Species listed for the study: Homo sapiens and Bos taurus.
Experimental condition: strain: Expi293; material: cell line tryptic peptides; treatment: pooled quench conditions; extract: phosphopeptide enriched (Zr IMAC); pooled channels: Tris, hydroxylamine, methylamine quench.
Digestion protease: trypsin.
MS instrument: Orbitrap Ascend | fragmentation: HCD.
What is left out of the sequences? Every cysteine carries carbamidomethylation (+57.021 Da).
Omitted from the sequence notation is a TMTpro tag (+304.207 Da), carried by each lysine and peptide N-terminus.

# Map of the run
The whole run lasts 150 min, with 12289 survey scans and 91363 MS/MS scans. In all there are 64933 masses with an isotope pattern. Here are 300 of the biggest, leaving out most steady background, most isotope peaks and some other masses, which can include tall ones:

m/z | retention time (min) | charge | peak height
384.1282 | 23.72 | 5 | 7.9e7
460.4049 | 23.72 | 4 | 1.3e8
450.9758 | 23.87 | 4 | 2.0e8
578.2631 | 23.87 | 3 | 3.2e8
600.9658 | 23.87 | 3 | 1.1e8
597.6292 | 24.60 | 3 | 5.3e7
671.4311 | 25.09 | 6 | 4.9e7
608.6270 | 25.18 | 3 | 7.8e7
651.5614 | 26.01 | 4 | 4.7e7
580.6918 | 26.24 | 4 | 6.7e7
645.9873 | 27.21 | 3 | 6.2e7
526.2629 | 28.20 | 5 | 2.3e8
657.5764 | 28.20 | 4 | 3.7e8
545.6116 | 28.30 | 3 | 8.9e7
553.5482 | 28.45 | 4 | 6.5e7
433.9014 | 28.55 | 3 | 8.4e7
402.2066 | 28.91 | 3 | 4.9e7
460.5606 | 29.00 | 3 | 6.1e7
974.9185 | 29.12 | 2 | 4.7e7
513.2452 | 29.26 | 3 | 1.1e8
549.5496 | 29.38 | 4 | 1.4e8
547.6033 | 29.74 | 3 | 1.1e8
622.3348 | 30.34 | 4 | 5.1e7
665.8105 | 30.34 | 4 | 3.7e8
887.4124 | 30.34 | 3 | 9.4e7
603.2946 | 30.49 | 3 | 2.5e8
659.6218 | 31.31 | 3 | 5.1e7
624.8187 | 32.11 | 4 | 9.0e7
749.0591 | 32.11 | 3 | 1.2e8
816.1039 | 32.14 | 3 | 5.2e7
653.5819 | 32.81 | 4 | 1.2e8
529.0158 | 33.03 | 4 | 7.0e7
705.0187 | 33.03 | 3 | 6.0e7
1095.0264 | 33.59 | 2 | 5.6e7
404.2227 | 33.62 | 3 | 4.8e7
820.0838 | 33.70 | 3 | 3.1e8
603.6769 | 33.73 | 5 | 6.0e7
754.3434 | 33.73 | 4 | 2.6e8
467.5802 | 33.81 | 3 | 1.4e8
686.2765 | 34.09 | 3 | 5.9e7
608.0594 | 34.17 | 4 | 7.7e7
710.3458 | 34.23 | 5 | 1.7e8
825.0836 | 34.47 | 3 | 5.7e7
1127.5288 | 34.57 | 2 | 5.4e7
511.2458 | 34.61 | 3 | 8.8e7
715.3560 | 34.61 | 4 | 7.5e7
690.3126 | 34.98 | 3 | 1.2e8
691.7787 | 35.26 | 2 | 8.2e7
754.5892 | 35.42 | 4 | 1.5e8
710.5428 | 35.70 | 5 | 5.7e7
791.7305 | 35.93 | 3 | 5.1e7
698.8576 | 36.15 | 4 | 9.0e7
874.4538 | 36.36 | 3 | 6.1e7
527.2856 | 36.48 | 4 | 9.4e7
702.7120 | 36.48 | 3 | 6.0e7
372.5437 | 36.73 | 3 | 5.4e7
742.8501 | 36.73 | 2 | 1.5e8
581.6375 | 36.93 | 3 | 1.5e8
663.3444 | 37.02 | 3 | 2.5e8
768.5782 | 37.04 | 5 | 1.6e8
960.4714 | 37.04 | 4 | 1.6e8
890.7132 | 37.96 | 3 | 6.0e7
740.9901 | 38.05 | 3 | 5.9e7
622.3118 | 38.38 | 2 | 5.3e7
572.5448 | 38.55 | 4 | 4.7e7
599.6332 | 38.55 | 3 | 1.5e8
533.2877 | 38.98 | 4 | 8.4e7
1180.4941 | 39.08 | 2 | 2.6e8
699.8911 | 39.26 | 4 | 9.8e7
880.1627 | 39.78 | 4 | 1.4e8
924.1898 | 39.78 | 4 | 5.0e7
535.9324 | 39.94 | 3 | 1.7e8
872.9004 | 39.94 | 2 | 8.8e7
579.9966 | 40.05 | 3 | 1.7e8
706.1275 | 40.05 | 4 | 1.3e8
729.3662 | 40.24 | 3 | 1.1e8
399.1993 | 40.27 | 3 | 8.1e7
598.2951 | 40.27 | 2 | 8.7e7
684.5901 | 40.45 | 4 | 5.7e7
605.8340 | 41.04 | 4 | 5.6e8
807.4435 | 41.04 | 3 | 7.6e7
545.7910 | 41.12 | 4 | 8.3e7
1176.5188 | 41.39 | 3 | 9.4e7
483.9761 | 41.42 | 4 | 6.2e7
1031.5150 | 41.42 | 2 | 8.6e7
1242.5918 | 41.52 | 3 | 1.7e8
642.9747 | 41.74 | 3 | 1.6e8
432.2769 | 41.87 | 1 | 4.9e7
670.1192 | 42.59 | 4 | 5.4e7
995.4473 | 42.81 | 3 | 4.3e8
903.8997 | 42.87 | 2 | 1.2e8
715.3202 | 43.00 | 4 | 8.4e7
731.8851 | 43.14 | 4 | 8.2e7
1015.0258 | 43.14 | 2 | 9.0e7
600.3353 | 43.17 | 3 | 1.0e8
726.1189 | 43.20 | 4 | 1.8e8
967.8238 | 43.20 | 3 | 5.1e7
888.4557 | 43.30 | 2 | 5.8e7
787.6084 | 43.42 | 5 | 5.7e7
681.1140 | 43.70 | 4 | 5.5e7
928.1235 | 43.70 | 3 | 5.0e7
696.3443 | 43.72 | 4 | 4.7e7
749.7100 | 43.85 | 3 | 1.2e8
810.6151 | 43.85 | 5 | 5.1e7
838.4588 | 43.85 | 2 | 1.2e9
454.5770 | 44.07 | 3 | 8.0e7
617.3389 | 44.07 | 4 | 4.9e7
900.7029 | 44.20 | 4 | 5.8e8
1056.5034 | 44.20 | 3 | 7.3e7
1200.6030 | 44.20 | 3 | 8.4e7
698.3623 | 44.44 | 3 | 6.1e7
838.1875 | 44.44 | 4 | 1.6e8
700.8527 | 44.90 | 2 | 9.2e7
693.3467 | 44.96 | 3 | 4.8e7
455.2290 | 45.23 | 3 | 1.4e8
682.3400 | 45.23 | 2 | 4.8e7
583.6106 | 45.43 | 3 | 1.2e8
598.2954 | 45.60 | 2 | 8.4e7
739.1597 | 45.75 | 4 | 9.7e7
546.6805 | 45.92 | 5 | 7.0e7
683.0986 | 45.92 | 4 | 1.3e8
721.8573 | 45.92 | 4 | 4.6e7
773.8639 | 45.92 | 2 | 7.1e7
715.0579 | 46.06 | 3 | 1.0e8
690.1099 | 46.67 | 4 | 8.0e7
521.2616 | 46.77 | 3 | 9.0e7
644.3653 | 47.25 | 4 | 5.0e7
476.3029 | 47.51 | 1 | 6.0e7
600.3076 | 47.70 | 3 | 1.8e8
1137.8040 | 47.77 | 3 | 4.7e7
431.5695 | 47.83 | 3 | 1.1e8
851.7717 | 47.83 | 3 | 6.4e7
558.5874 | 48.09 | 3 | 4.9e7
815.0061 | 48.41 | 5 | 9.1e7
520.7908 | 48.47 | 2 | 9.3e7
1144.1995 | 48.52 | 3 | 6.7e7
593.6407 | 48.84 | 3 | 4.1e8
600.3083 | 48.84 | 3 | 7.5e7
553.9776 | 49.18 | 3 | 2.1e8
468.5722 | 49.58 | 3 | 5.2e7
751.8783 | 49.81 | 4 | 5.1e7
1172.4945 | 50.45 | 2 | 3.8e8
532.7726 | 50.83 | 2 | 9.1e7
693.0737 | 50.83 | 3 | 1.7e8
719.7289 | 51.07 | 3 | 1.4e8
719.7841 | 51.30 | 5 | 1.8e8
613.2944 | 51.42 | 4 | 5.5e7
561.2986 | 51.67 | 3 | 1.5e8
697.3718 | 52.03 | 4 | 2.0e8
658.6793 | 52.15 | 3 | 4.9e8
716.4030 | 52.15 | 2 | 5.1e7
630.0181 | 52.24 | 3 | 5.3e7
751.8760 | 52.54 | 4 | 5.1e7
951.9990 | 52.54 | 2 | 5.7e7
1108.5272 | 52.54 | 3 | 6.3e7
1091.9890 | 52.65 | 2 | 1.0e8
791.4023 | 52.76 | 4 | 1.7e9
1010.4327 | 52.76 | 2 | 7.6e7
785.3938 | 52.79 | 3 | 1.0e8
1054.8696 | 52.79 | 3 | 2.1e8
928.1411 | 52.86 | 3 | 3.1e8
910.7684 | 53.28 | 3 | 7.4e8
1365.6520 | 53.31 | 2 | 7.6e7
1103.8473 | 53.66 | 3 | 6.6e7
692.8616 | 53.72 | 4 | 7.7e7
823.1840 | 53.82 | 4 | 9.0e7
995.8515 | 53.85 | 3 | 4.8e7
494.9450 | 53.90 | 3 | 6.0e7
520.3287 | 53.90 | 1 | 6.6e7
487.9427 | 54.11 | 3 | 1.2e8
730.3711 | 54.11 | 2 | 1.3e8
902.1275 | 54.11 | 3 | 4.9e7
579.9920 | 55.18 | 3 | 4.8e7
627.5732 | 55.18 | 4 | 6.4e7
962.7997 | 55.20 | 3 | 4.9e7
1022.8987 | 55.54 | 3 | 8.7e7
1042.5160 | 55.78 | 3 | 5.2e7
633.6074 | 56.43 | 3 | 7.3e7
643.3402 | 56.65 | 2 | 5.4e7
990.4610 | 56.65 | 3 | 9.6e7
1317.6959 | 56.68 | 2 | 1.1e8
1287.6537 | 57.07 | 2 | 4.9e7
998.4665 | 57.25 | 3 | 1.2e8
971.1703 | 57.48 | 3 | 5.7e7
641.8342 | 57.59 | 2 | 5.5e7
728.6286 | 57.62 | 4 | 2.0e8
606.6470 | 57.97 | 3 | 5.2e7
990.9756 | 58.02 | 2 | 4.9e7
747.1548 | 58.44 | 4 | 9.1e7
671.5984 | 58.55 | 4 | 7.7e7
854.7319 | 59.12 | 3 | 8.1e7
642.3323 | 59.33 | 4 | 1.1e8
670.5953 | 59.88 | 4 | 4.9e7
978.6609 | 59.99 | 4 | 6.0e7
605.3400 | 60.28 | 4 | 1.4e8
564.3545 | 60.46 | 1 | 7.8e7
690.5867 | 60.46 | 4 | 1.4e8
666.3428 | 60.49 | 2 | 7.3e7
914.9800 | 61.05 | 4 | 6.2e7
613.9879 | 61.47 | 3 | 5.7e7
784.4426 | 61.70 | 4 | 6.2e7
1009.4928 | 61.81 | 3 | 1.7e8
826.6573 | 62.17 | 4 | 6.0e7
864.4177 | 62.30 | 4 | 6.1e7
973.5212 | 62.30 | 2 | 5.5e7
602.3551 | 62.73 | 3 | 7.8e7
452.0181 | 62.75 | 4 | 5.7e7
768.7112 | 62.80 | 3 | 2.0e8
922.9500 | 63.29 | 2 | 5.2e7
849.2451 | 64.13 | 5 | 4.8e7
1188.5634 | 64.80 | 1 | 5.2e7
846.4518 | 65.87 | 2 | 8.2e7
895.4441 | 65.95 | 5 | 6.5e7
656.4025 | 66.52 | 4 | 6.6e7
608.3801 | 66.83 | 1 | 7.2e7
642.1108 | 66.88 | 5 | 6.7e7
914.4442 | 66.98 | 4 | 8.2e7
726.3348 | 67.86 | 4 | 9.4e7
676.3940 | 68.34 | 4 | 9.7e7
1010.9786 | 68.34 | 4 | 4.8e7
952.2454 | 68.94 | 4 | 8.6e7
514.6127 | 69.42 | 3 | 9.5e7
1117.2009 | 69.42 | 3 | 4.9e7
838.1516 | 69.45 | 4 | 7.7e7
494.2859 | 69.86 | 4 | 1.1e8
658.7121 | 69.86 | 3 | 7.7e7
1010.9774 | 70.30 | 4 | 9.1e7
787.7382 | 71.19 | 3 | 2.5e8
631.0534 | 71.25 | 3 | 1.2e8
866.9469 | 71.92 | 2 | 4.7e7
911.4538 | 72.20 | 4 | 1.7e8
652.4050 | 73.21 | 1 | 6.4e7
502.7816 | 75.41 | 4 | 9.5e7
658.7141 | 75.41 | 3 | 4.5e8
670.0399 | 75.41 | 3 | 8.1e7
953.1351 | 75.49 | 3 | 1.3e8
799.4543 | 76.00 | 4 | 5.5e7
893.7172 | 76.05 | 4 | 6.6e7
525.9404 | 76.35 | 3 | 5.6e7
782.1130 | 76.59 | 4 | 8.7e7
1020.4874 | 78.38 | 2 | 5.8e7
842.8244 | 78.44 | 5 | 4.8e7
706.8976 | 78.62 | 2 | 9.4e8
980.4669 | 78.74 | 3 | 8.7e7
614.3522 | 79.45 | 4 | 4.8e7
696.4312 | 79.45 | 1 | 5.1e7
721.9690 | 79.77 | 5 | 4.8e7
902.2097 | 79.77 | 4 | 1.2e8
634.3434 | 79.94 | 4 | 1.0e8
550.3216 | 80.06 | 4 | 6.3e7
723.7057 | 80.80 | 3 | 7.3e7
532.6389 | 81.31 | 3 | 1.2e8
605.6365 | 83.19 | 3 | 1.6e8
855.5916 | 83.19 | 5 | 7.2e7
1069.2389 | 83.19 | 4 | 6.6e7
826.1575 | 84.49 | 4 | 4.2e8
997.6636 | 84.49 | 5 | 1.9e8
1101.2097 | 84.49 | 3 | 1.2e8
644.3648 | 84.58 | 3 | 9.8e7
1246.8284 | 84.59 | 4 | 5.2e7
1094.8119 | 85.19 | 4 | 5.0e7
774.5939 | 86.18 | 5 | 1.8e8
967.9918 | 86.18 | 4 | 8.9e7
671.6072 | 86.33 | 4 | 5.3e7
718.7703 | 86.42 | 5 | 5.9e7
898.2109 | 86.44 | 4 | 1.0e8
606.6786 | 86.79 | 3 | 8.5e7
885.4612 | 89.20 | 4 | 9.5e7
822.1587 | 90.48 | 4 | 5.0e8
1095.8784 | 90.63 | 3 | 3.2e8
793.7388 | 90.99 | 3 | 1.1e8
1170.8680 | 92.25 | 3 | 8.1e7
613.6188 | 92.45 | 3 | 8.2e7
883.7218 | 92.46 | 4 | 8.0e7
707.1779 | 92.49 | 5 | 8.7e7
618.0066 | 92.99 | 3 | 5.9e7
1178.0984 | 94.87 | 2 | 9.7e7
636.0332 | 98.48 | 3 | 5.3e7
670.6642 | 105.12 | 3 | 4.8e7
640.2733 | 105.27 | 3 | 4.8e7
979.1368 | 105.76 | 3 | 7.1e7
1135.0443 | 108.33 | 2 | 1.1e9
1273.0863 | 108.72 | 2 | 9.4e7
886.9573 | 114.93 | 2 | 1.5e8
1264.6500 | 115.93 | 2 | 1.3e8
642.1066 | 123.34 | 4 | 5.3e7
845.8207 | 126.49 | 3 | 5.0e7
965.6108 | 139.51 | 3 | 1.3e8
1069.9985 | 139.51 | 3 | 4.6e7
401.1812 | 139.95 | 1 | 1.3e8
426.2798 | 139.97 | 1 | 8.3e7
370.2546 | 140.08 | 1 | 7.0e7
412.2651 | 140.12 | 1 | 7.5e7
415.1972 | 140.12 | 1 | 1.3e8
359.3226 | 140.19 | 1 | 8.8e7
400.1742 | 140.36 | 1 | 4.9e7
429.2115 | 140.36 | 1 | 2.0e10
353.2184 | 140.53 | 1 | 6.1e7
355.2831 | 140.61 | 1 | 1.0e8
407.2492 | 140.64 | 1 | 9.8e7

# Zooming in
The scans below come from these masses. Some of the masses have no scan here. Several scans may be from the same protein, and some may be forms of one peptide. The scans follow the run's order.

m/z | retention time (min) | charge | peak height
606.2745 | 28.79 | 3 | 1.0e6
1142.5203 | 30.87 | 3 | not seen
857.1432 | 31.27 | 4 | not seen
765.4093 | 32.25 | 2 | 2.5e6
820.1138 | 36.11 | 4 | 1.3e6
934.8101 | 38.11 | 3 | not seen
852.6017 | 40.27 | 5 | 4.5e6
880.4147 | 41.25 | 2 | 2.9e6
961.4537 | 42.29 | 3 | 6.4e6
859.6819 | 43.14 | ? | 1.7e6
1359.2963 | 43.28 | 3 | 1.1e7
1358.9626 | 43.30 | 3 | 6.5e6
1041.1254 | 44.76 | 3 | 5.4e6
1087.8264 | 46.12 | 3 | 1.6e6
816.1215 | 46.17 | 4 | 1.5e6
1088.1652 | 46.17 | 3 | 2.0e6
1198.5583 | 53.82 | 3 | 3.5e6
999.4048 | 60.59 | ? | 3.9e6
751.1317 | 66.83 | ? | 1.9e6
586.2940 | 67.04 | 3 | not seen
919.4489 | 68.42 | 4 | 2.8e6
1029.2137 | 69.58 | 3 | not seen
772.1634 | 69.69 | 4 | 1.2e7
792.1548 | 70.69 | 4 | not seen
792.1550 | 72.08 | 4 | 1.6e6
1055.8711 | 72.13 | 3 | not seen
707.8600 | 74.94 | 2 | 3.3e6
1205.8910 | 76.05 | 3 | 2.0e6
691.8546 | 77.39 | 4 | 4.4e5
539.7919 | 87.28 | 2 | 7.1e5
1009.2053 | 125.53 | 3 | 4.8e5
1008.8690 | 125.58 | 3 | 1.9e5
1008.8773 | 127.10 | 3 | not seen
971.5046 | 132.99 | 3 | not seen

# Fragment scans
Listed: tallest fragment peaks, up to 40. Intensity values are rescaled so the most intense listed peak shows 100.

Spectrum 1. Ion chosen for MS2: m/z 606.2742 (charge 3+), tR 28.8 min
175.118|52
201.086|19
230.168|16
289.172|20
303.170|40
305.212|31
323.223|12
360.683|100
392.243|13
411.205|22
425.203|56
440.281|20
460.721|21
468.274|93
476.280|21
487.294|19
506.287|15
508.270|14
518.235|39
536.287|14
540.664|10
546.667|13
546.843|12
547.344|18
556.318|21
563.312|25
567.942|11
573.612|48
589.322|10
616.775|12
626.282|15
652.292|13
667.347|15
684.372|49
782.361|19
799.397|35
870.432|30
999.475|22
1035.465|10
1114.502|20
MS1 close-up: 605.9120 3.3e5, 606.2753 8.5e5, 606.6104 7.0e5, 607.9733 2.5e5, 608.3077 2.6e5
Sequence: YHDEADQS[Phospho]ALQR, probability 99%
Fragment annotation:
ion	m/z
b3++	360.683
b1	468.274
b4++	425.203
y1	175.118
y6-H3PO4	684.372
precursor-H3PO4+++	573.612
b2++	303.170
b6++	518.235
y7-H3PO4	799.397
whole tag	305.212
y8-H3PO4	870.432
y9-H3PO4	999.475
b5++	460.721
y5-H3PO4	556.318
y10-H3PO4	1114.502
a1	440.281
y4	487.294
internal EA	201.086
y11-H3PO4++	626.282
b9-H3PO4++	652.292
b8-H3PO4++	616.775
b6	1035.465

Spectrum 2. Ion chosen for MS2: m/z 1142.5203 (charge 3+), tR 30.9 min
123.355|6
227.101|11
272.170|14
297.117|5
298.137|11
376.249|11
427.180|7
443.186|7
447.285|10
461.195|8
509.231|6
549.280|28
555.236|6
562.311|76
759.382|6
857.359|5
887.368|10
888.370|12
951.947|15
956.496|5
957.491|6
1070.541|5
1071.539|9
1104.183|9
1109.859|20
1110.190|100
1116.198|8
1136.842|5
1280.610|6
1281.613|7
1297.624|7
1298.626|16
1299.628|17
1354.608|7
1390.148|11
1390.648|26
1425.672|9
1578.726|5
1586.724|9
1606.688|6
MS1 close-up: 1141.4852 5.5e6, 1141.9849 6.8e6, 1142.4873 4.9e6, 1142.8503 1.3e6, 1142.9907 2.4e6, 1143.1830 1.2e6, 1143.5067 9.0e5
Sequence: EDPQARPLEGSSSEDSPPEGQAPPS[Phospho]HSPR, probability 35% or EDPQARPLEGSSSEDSPPEGQAPPSHS[Phospho]PR, probability 25%
The site of the modification is ambiguous.
Fragment annotation, taking the likeliest candidate:
ion	m/z
b2	549.280
y27-H3PO4++ 13C	1390.648
precursor-H3PO4+++	1109.859
b15++	951.947
y2	272.170
y27-H3PO4++	1390.148
y14-H3PO4	1425.672
y7-H3PO4	759.382
y7	857.359
precursor-NH3+++	1136.842

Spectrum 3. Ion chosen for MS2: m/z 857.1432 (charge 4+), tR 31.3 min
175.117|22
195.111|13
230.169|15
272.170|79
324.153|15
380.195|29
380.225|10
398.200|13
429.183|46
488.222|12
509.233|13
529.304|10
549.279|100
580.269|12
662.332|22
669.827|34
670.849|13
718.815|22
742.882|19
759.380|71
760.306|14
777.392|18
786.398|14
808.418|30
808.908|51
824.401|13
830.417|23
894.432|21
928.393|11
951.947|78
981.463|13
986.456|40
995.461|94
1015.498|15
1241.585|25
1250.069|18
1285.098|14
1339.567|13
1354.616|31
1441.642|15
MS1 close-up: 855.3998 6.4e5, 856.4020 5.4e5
Sequence: EDPQARPLEGSSSEDSPPEGQAPPSHS[Phospho]PR, probability 90% or EDPQARPLEGSSSEDSPPEGQAPPS[Phospho]HSPR, probability 10%
The site of the modification is ambiguous.
Fragment annotation, taking the likeliest candidate:
ion	m/z
b2	549.279
b16++	995.461
y2	272.170
b15++	951.947
y7-H3PO4	759.380
y7++	429.183
b16-H2O++	986.456
y13-H3PO4++	669.827
y7-H3PO4++	380.195
y12-H3PO4	1241.585
y8-H3PO4	830.417
y13++	718.815
y6-H3PO4	662.332
y1	175.117
b14++	894.432
b11++	742.882
b12-H2O++	777.392
y10-H3PO4	1015.498
internal PPE	324.153
y6	760.306
b12++	786.398
b22++	1285.098
internal PPEGQ	509.233
y12	1339.567
b9++	670.849
internal PP	195.111
internal PPEGQA	580.269
y8	928.393

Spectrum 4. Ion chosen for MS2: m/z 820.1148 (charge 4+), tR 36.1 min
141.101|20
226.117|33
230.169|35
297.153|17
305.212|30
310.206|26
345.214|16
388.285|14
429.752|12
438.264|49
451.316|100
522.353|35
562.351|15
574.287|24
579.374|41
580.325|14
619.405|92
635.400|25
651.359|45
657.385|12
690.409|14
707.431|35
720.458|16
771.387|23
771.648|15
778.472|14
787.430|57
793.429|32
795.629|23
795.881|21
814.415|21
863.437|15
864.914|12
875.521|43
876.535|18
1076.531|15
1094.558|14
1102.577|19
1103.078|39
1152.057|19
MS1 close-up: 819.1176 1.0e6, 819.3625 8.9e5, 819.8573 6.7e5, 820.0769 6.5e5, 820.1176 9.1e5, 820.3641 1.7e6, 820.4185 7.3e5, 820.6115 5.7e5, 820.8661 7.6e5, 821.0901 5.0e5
Sequence: RRAS[Phospho]WAS[Phospho]ENGETDAEGTQM[Oxidation]TPAK, probability 20% or RRASWAS[Phospho]ENGET[Phospho]DAEGTQM[Oxidation]TPAK, probability 10% or RRASWASENGET[Phospho]DAEGT[Phospho]QM[Oxidation]TPAK, probability 5% or RRAS[Phospho]WASENGET[Phospho]DAEGTQM[Oxidation]TPAK, probability 5%
The site of the modification is ambiguous.
Fragment annotation, taking the likeliest candidate:
ion	m/z
y1	451.316
y3	619.405
y2	522.353
whole tag	305.212
y3++	310.206
precursor-H3PO4++++	795.629
precursor-H3PO4++++ 13C	795.881
y4	720.458
b6-H2O	1094.558

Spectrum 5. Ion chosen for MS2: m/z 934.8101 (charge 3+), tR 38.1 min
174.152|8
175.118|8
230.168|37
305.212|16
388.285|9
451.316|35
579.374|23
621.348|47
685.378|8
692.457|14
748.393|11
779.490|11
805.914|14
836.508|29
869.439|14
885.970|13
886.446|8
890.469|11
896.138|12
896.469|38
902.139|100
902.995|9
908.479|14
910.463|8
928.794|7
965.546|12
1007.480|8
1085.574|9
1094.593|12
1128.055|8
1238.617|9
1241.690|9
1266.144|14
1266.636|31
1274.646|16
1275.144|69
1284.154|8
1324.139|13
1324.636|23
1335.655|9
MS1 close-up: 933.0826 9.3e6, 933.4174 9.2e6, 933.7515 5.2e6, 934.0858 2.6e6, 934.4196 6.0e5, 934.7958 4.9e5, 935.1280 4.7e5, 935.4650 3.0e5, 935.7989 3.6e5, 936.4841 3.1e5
Sequence: KNSSTDQGS[Phospho]DEEGSLQK, probability 90%
Fragment annotation:
ion	m/z
precursor-H3PO4+++	902.139
b6++	621.348
y1	451.316
y5	836.508
y2	579.374
whole tag	305.212
y3	692.457
b10-H3PO4++	805.914
y7	1094.593
y6	965.546
b9-H3PO4++	748.393
y4	779.490
y10-H3PO4	1335.655
b6	1241.690
b7++	685.378
precursor-H2O+++	928.794

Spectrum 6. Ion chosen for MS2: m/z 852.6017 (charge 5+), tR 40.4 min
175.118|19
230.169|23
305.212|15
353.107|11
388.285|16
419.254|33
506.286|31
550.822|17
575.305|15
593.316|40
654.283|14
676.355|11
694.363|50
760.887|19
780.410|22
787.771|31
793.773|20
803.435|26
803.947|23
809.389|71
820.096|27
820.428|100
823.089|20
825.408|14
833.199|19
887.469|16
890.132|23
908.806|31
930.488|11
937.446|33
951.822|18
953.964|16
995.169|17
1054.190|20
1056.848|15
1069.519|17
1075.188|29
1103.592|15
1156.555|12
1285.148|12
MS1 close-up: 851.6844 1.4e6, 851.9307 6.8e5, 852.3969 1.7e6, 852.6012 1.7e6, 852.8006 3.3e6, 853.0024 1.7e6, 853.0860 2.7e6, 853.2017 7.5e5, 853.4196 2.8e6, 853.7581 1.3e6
Sequence: NSSTDQGS[Phospho]DEEGSLQKEQESAM[Oxidation]DKHNLER selected as M+1, probability 65% or NSSTDQGSDEEGS[Phospho]LQKEQESAM[Oxidation]DKHNLER selected as M+1, probability 30%
The site of the modification is ambiguous.
Fragment annotation, taking the likeliest candidate:
ion	m/z
b5	809.389
b4	694.363
b3	593.316
b1	419.254
b6	937.446
y18+++	908.806
b2	506.286
y14+++	780.410
y15+++	823.089
y1	175.118
y10++	760.887
y19+++	951.822
y6++	550.822
y13++	953.964
b3-H2O	575.305
whole tag	305.212
y11++	825.408
b4-H2O	676.355

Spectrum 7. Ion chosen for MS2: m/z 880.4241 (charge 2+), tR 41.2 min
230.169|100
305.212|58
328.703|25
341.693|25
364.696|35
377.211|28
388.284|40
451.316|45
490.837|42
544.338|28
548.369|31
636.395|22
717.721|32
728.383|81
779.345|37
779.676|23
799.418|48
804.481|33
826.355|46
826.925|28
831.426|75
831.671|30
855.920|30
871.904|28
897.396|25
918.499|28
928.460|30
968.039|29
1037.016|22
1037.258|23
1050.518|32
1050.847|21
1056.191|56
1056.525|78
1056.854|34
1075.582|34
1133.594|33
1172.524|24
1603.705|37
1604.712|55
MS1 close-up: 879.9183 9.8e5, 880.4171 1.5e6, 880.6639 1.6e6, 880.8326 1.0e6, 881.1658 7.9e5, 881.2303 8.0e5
Sequence: no peptide assigned

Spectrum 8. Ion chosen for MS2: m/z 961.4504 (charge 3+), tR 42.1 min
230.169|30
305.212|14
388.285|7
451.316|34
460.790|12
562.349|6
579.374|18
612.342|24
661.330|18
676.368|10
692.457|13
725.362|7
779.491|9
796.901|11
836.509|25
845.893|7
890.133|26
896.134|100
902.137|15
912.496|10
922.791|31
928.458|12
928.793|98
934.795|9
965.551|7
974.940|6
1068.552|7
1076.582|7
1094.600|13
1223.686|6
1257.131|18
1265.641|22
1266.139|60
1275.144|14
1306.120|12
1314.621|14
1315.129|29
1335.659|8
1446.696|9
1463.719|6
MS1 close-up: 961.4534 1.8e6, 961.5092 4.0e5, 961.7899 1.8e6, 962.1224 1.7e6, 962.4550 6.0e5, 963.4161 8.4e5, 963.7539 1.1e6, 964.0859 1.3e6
Compared with scan 5, this peptide measures about 79.92 Da heavier. Shared peaks include that scan's y1, y2, y3, y4, y5, y6 and y7.
Sequence: KNS[Phospho]STDQGS[Phospho]DEEGSLQK, probability 90% or KNSS[Phospho]TDQGS[Phospho]DEEGSLQK, probability 5%
The site of the modification is ambiguous.
Fragment annotation, taking the likeliest candidate:
ion	m/z
precursor-H3PO4+++	928.793
y1	451.316
y5	836.509
b6-H3PO4++	612.342
y2	579.374
b6++	661.330
whole tag	305.212
y3	692.457
y7	1094.600
b3-H3PO4++	460.790
b7-H3PO4++	676.368
y4	779.491
y10-H3PO4	1335.659
b10-H3PO4++	845.893
y6	965.551
b7++	725.362
y7-H2O	1076.582
y11-H3PO4	1463.719
b12-H3PO4++	974.940
b6-H3PO4	1223.686
y2-NH3	562.349

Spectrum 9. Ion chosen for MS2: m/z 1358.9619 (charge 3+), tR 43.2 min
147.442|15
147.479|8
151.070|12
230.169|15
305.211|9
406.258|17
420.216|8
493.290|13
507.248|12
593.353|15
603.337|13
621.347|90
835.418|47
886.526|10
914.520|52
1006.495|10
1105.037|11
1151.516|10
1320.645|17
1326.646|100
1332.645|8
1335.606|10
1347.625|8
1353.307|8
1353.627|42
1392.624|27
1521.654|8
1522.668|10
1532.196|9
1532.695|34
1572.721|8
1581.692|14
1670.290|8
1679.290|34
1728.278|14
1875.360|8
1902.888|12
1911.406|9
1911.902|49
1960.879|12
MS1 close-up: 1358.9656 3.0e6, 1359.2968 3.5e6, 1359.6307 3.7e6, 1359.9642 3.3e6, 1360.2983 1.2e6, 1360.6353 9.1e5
Sequence: TSQPPVPQGEAEEDS[Phospho]QGKEGPSGSGDSQLSASSR, probability 90%
Fragment annotation:
ion	m/z
b3	621.347
b6	914.520
y8	835.418
b28-H3PO4++	1679.290
y15	1392.624
b1	406.258
a3	593.353
b28++	1728.278
b3-H2O	603.337
b2	493.290
y5	507.248
y12	1151.516
y16 13C	1522.668
a6	886.526
y14	1335.606
whole tag	305.211
y28-H3PO4++	1532.196
y16	1521.654
y4	420.216

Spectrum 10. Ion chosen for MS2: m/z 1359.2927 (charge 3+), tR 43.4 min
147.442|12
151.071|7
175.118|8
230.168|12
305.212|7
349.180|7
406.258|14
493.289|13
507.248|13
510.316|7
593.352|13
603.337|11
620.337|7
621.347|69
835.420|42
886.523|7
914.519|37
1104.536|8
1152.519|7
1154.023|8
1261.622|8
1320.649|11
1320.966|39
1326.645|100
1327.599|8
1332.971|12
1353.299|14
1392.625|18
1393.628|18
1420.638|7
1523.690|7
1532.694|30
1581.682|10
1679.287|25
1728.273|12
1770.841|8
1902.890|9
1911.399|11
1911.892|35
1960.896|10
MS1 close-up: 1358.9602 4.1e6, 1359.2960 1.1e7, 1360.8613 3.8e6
Sequence: TSQPPVPQGEAEEDS[Phospho]QGKEGPSGSGDSQLSASSR selected as M+1, probability 65% or TSQPPVPQ[Deamidated]GEAEEDS[Phospho]QGKEGPSGSGDSQLSASSR, probability 15%
The 1 Da shift has two readings: isotope or deamidation.
Fragment annotation, taking the likeliest candidate:
ion	m/z
b3	621.347
y8	835.420
b6	914.519
b28-H3PO4++	1679.287
y15 13C	1393.628
y15	1392.625
b1	406.258
b2	493.289
a3	593.352
y5	507.248
b28++	1728.273
b3-H2O	603.337
y20-H3PO4++	1104.536
y1	175.118
y3	349.180
whole tag	305.212
y6	620.337
a6	886.523

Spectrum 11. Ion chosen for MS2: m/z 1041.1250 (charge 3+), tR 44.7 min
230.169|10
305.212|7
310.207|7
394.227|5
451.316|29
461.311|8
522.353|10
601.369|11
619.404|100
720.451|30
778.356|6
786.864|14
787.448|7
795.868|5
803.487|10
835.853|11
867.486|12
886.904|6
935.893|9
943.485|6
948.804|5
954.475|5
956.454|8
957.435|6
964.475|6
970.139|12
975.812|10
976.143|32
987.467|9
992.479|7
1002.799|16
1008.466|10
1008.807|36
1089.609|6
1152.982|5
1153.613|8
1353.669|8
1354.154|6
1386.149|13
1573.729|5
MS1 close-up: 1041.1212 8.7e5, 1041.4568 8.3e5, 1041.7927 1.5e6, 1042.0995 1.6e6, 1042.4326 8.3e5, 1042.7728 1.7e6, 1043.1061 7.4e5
Sequence: RAS[Phospho]WAS[Phospho]ENGETDAEGTQM[Oxidation]TPAK, probability 75% or RAS[Phospho]WASENGET[Phospho]DAEGTQM[Oxidation]TPAK, probability 20%
The site of the modification is ambiguous.
Fragment annotation, taking the likeliest candidate:
ion	m/z
y3	619.404
y4	720.451
y1	451.316
y5	867.486
b3-H3PO4	601.369
b12-H3PO4++	835.853
precursor-H3PO4+++	1008.466
y5-CH4SO	803.487
y2	522.353
b14-H3PO4++	935.893
y8	1153.613
b1	461.311
b5	956.454
b4-H3PO4	787.448
y3++	310.207
whole tag	305.212
y8-CH4SO	1089.609
b4-H3PO4++	394.227

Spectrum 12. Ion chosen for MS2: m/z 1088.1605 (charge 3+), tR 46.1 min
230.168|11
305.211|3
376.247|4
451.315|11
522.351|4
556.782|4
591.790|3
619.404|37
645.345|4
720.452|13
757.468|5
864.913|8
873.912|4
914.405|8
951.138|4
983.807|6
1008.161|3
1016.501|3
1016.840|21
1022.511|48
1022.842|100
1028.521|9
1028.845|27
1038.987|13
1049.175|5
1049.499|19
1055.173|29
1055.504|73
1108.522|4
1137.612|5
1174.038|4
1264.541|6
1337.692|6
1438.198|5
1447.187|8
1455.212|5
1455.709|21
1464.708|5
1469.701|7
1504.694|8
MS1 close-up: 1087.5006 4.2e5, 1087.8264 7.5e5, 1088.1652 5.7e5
Sequence: RRAS[Phospho]WAS[Phospho]EN[Deamidated]GETDAEGTQMTPAK, probability 35% or RRAS[Phospho]WAS[Phospho]ENGETDAEGTQMTPAK selected as M+1, probability 30% or RRAS[Phospho]WASENGET[Phospho]DAEGTQMTPAK selected as M+1, probability 20%
Fragment annotation, taking the likeliest candidate:
ion	m/z
y3	619.404
y4	720.452
y1	451.315
y10	1337.692
b4-H3PO4	757.468
y8	1137.612
y2	522.351
b6++	556.782
whole tag	305.211

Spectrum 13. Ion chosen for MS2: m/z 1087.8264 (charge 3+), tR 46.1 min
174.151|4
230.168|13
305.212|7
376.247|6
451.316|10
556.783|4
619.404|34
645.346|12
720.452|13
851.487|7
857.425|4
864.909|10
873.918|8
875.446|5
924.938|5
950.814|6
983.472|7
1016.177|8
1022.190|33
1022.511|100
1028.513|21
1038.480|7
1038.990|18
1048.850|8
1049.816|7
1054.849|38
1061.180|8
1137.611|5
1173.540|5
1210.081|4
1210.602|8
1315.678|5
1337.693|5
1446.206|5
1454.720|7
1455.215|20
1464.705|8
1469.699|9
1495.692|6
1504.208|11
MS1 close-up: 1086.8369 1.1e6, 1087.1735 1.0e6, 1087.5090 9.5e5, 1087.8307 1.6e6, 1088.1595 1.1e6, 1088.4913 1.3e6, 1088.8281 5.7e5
Sequence: RRAS[Phospho]WAS[Phospho]ENGETDAEGTQMTPAK, probability 45% or RRAS[Phospho]WASENGET[Phospho]DAEGTQMTPAK, probability 25% or RRAS[Phospho]WASENGETDAEGT[Phospho]QMTPAK, probability 5% or RRASWAS[Phospho]ENGET[Phospho]DAEGTQMTPAK, probability 5%
The site of the modification is ambiguous.
Fragment annotation, taking the likeliest candidate:
ion	m/z
y3	619.404
y4	720.452
y1	451.316
whole tag	305.212
y5	851.487
y8	1137.611
y10	1337.693
b6++	556.783

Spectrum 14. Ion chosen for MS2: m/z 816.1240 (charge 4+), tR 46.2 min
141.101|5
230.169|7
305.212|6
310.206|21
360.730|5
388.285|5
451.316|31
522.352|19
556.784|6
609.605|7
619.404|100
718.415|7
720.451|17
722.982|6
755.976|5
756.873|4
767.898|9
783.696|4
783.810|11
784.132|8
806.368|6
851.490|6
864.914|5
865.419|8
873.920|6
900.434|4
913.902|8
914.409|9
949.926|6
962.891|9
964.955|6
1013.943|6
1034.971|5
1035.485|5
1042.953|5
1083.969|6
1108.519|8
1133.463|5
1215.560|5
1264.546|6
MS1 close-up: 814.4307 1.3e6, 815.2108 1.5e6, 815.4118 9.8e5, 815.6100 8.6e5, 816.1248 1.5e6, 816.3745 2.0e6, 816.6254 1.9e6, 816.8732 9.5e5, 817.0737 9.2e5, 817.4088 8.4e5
Sequence: RRAS[Phospho]WAS[Phospho]ENGETDAEGTQMTPAK, probability 65% or RRAS[Phospho]WASENGET[Phospho]DAEGTQMTPAK, probability 15%
The site of the modification is ambiguous.
Fragment annotation, taking the likeliest candidate:
ion	m/z
y3	619.404
y1	451.316
y3++	310.206
y2	522.352
y4	720.451
b13-H3PO4++ 13C	914.409
b13++	962.891
b13-H3PO4++	913.902
b15-H3PO4++	1013.943
b6++	556.784
whole tag	305.212
y5	851.490
y4++	360.730

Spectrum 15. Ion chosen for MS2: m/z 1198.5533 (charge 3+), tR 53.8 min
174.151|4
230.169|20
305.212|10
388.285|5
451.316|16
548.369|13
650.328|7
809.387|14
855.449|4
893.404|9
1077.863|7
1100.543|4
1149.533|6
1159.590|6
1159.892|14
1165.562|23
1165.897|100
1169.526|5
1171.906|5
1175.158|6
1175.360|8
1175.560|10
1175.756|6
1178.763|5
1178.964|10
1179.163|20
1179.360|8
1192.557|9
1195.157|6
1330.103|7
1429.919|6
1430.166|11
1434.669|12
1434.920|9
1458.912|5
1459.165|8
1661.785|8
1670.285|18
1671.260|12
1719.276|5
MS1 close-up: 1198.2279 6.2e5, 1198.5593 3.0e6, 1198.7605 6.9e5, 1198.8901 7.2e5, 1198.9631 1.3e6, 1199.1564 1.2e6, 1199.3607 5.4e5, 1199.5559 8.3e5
Sequence: NSSTDQGS[Phospho]DEEGSLQKEQESAMDK selected as M+1, probability 30% or NSSTDQGSDEEGS[Phospho]LQKEQESAMDK selected as M+1, probability 15% or NSSTDQGS[Phospho]DEEGSLQ[Deamidated]KEQESAMDK, probability 5%
Fragment annotation, taking the likeliest candidate:
ion	m/z
precursor-H3PO4+++ 13C	1165.897
precursor-H3PO4+++	1165.562
y1	451.316
b5	809.387
whole tag	305.212
precursor-NH3+++	1192.557
y5	855.449

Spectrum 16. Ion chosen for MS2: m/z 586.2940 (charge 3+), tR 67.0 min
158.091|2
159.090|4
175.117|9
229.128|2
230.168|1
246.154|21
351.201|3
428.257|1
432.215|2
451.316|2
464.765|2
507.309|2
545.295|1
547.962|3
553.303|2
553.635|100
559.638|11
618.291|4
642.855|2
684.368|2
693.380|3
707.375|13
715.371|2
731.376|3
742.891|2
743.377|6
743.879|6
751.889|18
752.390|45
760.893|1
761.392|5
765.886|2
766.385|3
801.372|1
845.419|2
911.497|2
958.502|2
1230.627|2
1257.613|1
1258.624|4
Sequence: GNS[Phospho]RLNIWGEAR, probability 99%
Fragment annotation:
ion	m/z
precursor-H3PO4+++	553.635
y2	246.154
b10-H3PO4++	707.375
y1	175.117
y5	618.291
imm W	159.090
b4-H3PO4++	351.201
y6	731.376
y1-NH3	158.091
b11-H3PO4++	742.891
y8	958.502
y4	432.215
y7	845.419
y2-NH3	229.128
b9-H3PO4++	642.855
b6-H3PO4++	464.765
b3-H3PO4	545.295

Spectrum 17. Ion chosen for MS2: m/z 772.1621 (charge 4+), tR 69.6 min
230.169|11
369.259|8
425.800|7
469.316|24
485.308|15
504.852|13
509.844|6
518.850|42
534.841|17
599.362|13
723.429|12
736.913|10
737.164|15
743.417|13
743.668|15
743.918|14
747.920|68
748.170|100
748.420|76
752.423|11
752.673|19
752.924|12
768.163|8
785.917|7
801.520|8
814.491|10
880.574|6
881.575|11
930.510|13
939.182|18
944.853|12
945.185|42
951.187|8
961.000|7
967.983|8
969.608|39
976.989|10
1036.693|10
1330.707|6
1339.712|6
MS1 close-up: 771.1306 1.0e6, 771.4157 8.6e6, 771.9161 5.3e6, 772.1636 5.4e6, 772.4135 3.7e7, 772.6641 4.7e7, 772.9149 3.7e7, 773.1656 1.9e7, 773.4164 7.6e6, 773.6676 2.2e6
Sequence: KLSVSENKESLTEDAS[Phospho]EAR, probability 45% or KLSVSENKESLT[Phospho]EDASEAR, probability 5%
The site of the modification is ambiguous.
Fragment annotation, taking the likeliest candidate:
ion	m/z
b4++	518.850
b3++	469.316
b4	1036.693
b1++	369.259
b2++	425.800
b4-H2O++	509.844

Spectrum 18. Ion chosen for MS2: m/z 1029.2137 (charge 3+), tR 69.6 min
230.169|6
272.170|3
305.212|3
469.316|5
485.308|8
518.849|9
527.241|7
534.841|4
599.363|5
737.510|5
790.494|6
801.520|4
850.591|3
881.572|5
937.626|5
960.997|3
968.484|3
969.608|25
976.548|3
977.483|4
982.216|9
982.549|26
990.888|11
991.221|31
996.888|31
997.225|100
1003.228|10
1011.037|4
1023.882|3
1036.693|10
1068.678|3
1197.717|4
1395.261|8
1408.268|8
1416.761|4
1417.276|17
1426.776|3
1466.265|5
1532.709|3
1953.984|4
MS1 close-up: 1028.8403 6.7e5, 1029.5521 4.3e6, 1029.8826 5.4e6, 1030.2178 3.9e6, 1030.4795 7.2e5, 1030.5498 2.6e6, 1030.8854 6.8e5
Sequence: KLSVSENKES[Phospho]LTEDASEAR, probability 20% or KLSVS[Phospho]ENKESLTEDASEAR, probability 15% or KLSVSENKESLTEDAS[Phospho]EAR, probability 10% or KLSVSENKESLT[Phospho]EDASEAR, probability 10%
The site of the modification is ambiguous.
Fragment annotation, taking the likeliest candidate:
ion	m/z
b4	1036.693
b4++	518.849
b1	737.510
b3	937.626
b3++	469.316
b2	850.591
whole tag	305.212

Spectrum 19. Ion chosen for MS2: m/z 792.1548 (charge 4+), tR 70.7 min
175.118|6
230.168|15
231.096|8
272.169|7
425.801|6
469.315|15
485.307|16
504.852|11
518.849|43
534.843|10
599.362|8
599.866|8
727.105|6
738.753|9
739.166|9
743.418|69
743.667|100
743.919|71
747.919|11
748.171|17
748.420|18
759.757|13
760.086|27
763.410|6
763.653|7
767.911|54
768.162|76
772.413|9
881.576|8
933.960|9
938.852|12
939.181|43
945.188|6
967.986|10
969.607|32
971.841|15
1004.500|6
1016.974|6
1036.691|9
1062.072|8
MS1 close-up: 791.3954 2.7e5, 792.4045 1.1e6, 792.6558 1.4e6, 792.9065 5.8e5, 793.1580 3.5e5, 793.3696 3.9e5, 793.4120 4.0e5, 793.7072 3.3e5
Sequence: KLSVSENKES[Phospho]LTEDAS[Phospho]EAR, probability 25% or KLSVSENKESLT[Phospho]EDAS[Phospho]EAR, probability 10% or KLSVS[Phospho]ENKESLTEDAS[Phospho]EAR, probability 10% or KLSVSENKES[Phospho]LT[Phospho]EDASEAR, probability 5%
The site of the modification is ambiguous.
Fragment annotation, taking the likeliest candidate:
ion	m/z
b4++	518.849
b3++	469.315
b4	1036.691
y1	175.118
b2++	425.801

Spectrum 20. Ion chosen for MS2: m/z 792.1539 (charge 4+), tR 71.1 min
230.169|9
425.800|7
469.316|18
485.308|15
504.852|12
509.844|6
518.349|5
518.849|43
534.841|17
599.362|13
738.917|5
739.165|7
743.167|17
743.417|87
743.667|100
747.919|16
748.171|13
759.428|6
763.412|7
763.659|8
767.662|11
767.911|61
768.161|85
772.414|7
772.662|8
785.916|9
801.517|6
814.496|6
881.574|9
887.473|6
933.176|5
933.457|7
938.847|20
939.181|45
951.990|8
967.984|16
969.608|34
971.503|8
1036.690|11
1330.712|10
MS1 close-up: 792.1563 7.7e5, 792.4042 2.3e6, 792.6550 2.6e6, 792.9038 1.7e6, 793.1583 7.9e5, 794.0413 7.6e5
Sequence: KLSVSENKES[Phospho]LTEDAS[Phospho]EAR, probability 30% or KLSVSENKESLT[Phospho]EDAS[Phospho]EAR, probability 15% or KLSVS[Phospho]ENKESLTEDAS[Phospho]EAR, probability 10%
The site of the modification is ambiguous.
Fragment annotation, taking the likeliest candidate:
ion	m/z
b4++	518.849
b3++	469.316
b4	1036.690
y17+++	772.662
b2++	425.800
b4-H2O++	509.844

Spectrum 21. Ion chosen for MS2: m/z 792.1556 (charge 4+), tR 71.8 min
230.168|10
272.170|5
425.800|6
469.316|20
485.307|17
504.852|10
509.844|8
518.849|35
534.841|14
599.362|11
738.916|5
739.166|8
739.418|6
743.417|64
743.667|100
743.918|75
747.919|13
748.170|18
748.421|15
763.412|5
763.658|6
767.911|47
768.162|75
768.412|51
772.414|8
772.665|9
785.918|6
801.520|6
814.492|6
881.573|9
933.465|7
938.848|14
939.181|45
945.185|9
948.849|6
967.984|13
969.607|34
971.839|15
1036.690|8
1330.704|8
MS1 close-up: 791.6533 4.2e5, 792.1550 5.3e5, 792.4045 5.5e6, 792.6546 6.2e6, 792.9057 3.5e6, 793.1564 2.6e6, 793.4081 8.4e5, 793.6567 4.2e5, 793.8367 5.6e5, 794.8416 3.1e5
Sequence: KLSVSENKES[Phospho]LTEDAS[Phospho]EAR, probability 30% or KLSVSENKESLT[Phospho]EDAS[Phospho]EAR, probability 15% or KLSVS[Phospho]ENKESLTEDAS[Phospho]EAR, probability 10%
The site of the modification is ambiguous.
Fragment annotation, taking the likeliest candidate:
ion	m/z
b4++	518.849
b3++	469.316
y17+++	772.665
b4-H2O++	509.844
b4	1036.690
b2++	425.800

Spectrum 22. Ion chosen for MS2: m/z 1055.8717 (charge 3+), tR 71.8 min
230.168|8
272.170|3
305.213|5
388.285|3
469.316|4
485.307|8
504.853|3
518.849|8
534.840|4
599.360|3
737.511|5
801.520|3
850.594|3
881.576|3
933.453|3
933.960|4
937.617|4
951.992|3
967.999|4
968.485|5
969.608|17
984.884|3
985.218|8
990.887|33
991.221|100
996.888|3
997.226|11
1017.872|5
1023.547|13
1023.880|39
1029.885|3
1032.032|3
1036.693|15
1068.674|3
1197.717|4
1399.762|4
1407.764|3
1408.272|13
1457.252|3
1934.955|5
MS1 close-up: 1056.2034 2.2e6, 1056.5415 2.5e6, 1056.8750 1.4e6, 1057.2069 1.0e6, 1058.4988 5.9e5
Sequence: KLSVS[Phospho]ENKES[Phospho]LTEDASEAR, probability 15% or KLSVSENKES[Phospho]LTEDAS[Phospho]EAR, probability 15% or KLSVSENKES[Phospho]LT[Phospho]EDASEAR, probability 10% or KLSVS[Phospho]ENKESLTEDAS[Phospho]EAR, probability 10%
The site of the modification is ambiguous.
Fragment annotation, taking the likeliest candidate:
ion	m/z
b4	1036.693
b4++	518.849
b1	737.511
whole tag	305.213
b3++	469.316
b3	937.617
b2	850.594

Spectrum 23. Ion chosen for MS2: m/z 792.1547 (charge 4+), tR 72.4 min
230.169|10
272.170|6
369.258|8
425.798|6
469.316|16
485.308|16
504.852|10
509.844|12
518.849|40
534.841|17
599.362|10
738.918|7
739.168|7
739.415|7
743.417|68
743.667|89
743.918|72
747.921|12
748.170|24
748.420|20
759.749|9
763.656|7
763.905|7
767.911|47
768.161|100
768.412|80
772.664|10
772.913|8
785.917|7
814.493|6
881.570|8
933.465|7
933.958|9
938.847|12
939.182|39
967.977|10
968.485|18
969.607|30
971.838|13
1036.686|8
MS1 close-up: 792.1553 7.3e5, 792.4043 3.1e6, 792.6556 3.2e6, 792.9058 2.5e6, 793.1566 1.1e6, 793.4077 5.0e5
Sequence: KLSVSENKES[Phospho]LTEDAS[Phospho]EAR, probability 30% or KLSVSENKESLT[Phospho]EDAS[Phospho]EAR, probability 15% or KLSVS[Phospho]ENKESLTEDAS[Phospho]EAR, probability 10%
The site of the modification is ambiguous.
Fragment annotation, taking the likeliest candidate:
ion	m/z
b4++	518.849
b3++	469.316
b4-H2O++	509.844
y17+++	772.664
b4	1036.686
b1++	369.258
b2++	425.798

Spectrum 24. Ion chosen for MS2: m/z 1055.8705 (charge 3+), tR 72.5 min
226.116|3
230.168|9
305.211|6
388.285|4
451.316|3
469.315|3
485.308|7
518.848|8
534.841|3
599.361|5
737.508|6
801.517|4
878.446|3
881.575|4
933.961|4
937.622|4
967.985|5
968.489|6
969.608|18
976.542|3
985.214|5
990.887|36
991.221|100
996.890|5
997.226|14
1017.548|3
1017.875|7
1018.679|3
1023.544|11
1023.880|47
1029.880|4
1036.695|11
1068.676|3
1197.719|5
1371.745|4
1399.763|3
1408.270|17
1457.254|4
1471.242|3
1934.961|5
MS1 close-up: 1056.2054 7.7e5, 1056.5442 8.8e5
Sequence: KLSVS[Phospho]ENKES[Phospho]LTEDASEAR, probability 15% or KLSVS[Phospho]ENKESLTEDAS[Phospho]EAR, probability 10% or KLSVSENKES[Phospho]LTEDAS[Phospho]EAR, probability 10% or KLSVS[Phospho]ENKESLT[Phospho]EDASEAR, probability 5%
The site of the modification is ambiguous.
Fragment annotation, taking the likeliest candidate:
ion	m/z
b4	1036.695
b4++	518.848
whole tag	305.211
b1	737.508
b3	937.622
b4-H2O	1018.679
b3++	469.315

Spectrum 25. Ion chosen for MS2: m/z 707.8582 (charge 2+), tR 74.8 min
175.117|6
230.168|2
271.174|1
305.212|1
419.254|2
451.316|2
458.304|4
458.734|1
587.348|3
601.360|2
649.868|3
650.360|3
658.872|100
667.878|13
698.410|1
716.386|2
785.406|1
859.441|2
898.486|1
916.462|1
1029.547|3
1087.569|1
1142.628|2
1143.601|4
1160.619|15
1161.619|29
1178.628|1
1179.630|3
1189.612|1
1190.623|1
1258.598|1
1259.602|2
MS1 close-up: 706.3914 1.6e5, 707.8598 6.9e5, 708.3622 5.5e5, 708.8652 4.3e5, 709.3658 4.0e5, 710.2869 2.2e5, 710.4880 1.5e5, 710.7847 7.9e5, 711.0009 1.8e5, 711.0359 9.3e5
Sequence: NLS[Phospho]EEGLLR, probability 99%
Fragment annotation:
ion	m/z
precursor-H3PO4++	658.872
y1	175.117
y4	458.304
y5	587.348
b7-H3PO4	1029.547
b5-H3PO4	859.441
b8-H3PO4	1142.628
y6	716.386
b1	419.254
b3-H3PO4	601.360
y8-H3PO4	898.486
b6-H3PO4	916.462
whole tag	305.212
y7-H3PO4	785.406
y2-NH3	271.174

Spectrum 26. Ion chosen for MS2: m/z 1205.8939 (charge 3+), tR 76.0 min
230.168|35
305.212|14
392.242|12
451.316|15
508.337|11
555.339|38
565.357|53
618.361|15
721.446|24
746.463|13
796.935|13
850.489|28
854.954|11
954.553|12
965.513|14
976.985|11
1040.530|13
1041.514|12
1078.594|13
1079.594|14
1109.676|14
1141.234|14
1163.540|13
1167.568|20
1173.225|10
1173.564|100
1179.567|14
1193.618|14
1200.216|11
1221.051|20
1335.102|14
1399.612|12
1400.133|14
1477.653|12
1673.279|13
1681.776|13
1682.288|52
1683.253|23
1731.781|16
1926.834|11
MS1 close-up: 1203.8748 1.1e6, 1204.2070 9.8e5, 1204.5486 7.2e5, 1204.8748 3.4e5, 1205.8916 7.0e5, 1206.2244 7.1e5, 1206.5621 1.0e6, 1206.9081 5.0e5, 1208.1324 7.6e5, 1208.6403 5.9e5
Sequence: SLGKDGS[Phospho]LEDDEDEEDDLDEGVGGK, probability 99%
Fragment annotation:
ion	m/z
y3	565.357
b5++	555.339
y6	850.489
y5	721.446
b7-H3PO4++	618.361
y1	451.316
y7	965.513
b5	1109.676
y9	1193.618
whole tag	305.212
y8 13C	1079.594
b10-H3PO4++	796.935
y8	1078.594
b1	392.242
precursor-NH3+++	1200.216
y2	508.337
precursor-H3PO4+++	1173.225

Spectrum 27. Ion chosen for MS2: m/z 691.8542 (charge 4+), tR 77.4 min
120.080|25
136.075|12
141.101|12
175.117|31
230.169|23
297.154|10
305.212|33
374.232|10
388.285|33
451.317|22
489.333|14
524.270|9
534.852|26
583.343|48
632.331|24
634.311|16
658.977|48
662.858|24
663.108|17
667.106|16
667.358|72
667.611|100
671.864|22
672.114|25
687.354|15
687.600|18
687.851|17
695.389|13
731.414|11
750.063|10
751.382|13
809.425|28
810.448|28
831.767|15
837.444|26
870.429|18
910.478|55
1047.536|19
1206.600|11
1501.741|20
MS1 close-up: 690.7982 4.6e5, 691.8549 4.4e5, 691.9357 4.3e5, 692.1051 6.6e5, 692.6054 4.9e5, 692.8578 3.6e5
Sequence: S[Phospho]MEVKPAQASHTNYLLMR, probability 90%
Fragment annotation:
ion	m/z
precursor-H3PO4++++ 13C	667.611
precursor-H3PO4++++	667.358
y7	910.478
b5-H3PO4++	583.343
whole tag	305.212
y1	175.117
b10-H3PO4++	810.448
y6	809.425
b5++	632.331
b6-H2O++	671.864
y13	1501.741
y8	1047.536
precursor-NH3++++	687.600
precursor-NH3++++ 13C	687.851
b3-H3PO4	634.311
precursor-H2O++++	687.354
y5	695.389
y13++	751.382
imm Y	136.075
b8-H3PO4++	731.414
internal PAQ	297.154
y8++	524.270

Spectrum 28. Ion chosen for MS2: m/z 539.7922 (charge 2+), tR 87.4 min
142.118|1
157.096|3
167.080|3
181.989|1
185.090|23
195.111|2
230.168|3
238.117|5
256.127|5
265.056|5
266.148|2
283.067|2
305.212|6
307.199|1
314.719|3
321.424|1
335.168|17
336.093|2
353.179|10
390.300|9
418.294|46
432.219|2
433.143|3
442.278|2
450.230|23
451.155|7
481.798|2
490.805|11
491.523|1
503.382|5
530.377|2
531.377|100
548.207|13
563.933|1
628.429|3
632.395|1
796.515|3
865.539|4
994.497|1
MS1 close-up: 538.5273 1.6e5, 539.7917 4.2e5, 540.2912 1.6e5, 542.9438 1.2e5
Sequence: LLPPAS[Phospho]P, probability 65% or LIPPAS[Phospho]P, probability 30%
The I/L forms fit the peaks equally well.
Fragment annotation, taking the likeliest candidate:
ion	m/z
b2	531.377
b1	418.294
y5-H3PO4	450.230
y2-H3PO4	185.090
y5	548.207
precursor-H3PO4++	490.805
y4-H3PO4	353.179
a1	390.300
y4	451.155
whole tag	305.212
y3-H3PO4	256.127
a2	503.382
y2-H2O	265.056
b6-H3PO4	865.539
b3	628.429
y4-H2O	433.143
b5	796.515
y3-H2O	336.093
internal PPA	266.148
internal PP	195.111
y2	283.067

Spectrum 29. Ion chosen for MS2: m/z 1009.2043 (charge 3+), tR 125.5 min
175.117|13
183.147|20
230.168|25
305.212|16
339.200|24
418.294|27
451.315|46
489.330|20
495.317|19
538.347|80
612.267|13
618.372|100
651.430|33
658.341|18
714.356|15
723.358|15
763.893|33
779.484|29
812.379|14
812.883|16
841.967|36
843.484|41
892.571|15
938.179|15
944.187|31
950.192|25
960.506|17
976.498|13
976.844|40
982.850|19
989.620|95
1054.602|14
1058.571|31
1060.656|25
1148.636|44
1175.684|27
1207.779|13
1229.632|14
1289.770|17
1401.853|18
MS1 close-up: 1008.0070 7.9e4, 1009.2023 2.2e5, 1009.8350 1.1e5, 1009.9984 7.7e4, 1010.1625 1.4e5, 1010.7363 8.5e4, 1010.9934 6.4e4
Sequence: LAEPQSQGNS[Phospho]QVLLDAPIQLSK selected as M+1, probability 90%
Fragment annotation:
ion	m/z
b3	618.372
y6	989.620
y2	538.347
y1	451.315
b5	843.484
y3	651.430
b7	1058.571
y4	779.484
b1	418.294
y8	1175.684
y7	1060.656
internal PIQ	339.200
b2	489.330
y6++	495.317
y10	1401.853
whole tag	305.212
y5	892.571
b9	1229.632
internal PQSQGN	612.267

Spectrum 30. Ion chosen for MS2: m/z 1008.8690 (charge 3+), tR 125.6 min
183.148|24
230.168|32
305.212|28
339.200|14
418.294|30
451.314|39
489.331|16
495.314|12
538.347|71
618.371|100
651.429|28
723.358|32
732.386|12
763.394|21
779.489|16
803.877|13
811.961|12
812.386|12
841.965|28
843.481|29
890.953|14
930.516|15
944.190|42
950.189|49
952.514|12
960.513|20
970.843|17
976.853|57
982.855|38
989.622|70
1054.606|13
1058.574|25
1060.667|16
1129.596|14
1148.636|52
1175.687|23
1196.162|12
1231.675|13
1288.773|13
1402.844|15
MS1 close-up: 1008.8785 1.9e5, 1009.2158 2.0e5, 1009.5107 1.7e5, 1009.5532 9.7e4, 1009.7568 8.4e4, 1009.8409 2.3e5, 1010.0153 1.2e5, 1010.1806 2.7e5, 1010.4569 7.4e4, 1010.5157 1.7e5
Sequence: LAEPQSQGNS[Phospho]QVLLDAPIQLSK, probability 98%
Fragment annotation:
ion	m/z
b3	618.371
y2	538.347
y6	989.622
y1	451.314
b1	418.294
b5	843.481
whole tag	305.212
y3	651.429
b7	1058.574
y8	1175.687
y4	779.489
y7	1060.667
b2	489.331
b6	930.516
internal PIQ	339.200
y9	1288.773
y6++	495.314

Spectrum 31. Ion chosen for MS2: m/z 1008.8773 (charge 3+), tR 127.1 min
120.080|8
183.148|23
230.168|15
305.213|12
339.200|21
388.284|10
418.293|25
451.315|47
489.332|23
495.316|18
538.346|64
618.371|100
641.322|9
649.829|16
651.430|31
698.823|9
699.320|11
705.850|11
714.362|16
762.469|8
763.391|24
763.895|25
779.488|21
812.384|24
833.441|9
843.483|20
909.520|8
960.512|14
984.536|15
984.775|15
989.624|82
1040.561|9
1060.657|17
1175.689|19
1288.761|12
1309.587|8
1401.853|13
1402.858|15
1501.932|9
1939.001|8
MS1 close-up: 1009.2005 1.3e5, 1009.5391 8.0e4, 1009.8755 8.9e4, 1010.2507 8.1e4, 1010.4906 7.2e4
Same precursor as scan 30, but 2 min later. A modification may sit on another residue here, which would move the fragments between the two sites. Shared peaks include scan 30's y2, y3, y4, y6, y6++, y7, y8 and y9.
Sequence: LAEPQS[Phospho]QGNSQVLLDAPIQLSK, probability 90% or LAEPQSQGNS[Phospho]QVLLDAPIQLSK, probability 10%
The site of the modification is ambiguous.
Fragment annotation, taking the likeliest candidate:
ion	m/z
b3	618.371
y6	989.624
y2	538.346
y1	451.315
y3	651.430
b1	418.293
b2	489.332
y4	779.488
internal PIQ	339.200
b5	843.483
y8	1175.689
y6++	495.316
y7	1060.657
y10 13C	1402.858
y10	1401.853
y9	1288.761
whole tag	305.213
b7-H3PO4	1040.561
y4-NH3	762.469
b9	1309.587

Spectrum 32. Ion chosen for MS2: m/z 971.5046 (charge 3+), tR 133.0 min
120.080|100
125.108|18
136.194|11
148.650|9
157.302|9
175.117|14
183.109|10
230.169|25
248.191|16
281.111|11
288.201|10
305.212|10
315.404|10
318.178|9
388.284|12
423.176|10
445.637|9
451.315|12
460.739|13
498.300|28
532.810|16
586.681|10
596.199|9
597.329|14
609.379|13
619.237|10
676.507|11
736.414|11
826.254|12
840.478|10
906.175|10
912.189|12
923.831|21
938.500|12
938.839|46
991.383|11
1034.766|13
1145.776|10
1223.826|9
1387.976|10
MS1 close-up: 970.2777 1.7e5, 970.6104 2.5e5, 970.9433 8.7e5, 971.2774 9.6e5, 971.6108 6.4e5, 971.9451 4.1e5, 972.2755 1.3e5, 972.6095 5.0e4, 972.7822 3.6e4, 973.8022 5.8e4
Sequence: unknown

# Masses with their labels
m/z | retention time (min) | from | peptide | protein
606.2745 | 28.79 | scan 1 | YHDEADQS[Phospho]ALQR | GTF3C1
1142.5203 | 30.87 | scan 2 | EDPQARPLEGSSSEDSPPEGQAPPS[Phospho]HSPR (only a guess) | GTF3C1, if the peptide is right
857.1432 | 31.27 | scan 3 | EDPQARPLEGSSSEDSPPEGQAPPSHS[Phospho]PR (site uncertain) | GTF3C1
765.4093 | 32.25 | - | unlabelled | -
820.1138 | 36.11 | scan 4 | RRAS[Phospho]WAS[Phospho]ENGETDAEGTQM[Oxidation]TPAK (only a guess) | GTF3C1, if the peptide is right
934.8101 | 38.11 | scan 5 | KNSSTDQGS[Phospho]DEEGSLQK | GTF3C1
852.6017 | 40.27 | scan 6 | NSSTDQGS[Phospho]DEEGSLQKEQESAM[Oxidation]DKHNLER selected as M+1 (site uncertain) | GTF3C1
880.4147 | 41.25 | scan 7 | unlabelled | -
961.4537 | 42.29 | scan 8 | KNS[Phospho]STDQGS[Phospho]DEEGSLQK (site uncertain) | GTF3C1
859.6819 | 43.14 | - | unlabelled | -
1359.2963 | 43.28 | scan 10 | TSQPPVPQGEAEEDS[Phospho]QGKEGPSGSGDSQLSASSR selected as M+1 (uncertain) | GTF3C1, if the peptide is right
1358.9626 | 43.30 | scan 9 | TSQPPVPQGEAEEDS[Phospho]QGKEGPSGSGDSQLSASSR | GTF3C1
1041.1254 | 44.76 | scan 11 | RAS[Phospho]WAS[Phospho]ENGETDAEGTQM[Oxidation]TPAK (site uncertain) | GTF3C1
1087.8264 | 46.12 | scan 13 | RRAS[Phospho]WAS[Phospho]ENGETDAEGTQMTPAK (site uncertain) | GTF3C1
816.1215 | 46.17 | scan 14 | RRAS[Phospho]WAS[Phospho]ENGETDAEGTQMTPAK (site uncertain) | GTF3C1
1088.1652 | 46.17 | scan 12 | RRAS[Phospho]WAS[Phospho]EN[Deamidated]GETDAEGTQMTPAK (modification uncertain) | GTF3C1
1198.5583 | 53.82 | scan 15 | NSSTDQGS[Phospho]DEEGSLQKEQESAMDK selected as M+1 (only a guess) | GTF3C1, if the peptide is right
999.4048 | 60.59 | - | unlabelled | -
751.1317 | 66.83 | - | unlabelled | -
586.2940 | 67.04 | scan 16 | GNS[Phospho]RLNIWGEAR | GTF3C1
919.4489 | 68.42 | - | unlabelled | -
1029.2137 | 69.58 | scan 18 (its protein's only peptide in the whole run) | KLSVSENKES[Phospho]LTEDASEAR (only a guess) | FANCD2, if the peptide is right (rests on one peptide)
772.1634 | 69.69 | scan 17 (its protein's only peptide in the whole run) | KLSVSENKESLTEDAS[Phospho]EAR (only a guess) | FANCD2, if the peptide is right (rests on one peptide)
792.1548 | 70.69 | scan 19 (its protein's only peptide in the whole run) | KLSVSENKES[Phospho]LTEDAS[Phospho]EAR (only a guess) | FANCD2, if the peptide is right (rests on one peptide)
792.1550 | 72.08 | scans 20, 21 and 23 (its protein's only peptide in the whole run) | KLSVSENKES[Phospho]LTEDAS[Phospho]EAR (only a guess) | FANCD2, if the peptide is right (rests on one peptide)
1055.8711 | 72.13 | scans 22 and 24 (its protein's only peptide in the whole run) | KLSVS[Phospho]ENKES[Phospho]LTEDASEAR (only a guess) | FANCD2, if the peptide is right (rests on one peptide)
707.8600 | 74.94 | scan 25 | NLS[Phospho]EEGLLR | GTF3C1
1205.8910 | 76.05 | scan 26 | SLGKDGS[Phospho]LEDDEDEEDDLDEGVGGK | GTF3C1
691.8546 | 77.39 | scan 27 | S[Phospho]MEVKPAQASHTNYLLMR | GTF3C1
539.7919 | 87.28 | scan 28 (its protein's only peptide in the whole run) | LLPPAS[Phospho]P (I or L uncertain) | TELO2 (or a close relative) (rests on one peptide)
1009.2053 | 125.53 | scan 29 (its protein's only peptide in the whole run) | LAEPQSQGNS[Phospho]QVLLDAPIQLSK selected as M+1 | ABCF3 (rests on one peptide)
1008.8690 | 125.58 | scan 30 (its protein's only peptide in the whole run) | LAEPQSQGNS[Phospho]QVLLDAPIQLSK | ABCF3 (rests on one peptide)
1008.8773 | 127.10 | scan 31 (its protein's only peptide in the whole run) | LAEPQS[Phospho]QGNSQVLLDAPIQLSK (site uncertain) | ABCF3 (rests on one peptide)
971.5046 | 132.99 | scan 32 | unlabelled | -

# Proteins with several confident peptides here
- Scans 1, 3, 5, 6, 8, 9, 11, 12, 13, 14, 16, 25, 26 and 27: 11 peptides of General transcription factor 3C polypeptide 1 (GTF3C1, Q12789). These scans cover residues 665-673, 725-758, 1060-1089, 1171-1182, 1246-1257, 1605-1629, 1632-1649, 1830-1858 and 1862-1884 of its 2109 residues. Scans 2, 4, 10 and 15 may belong here too.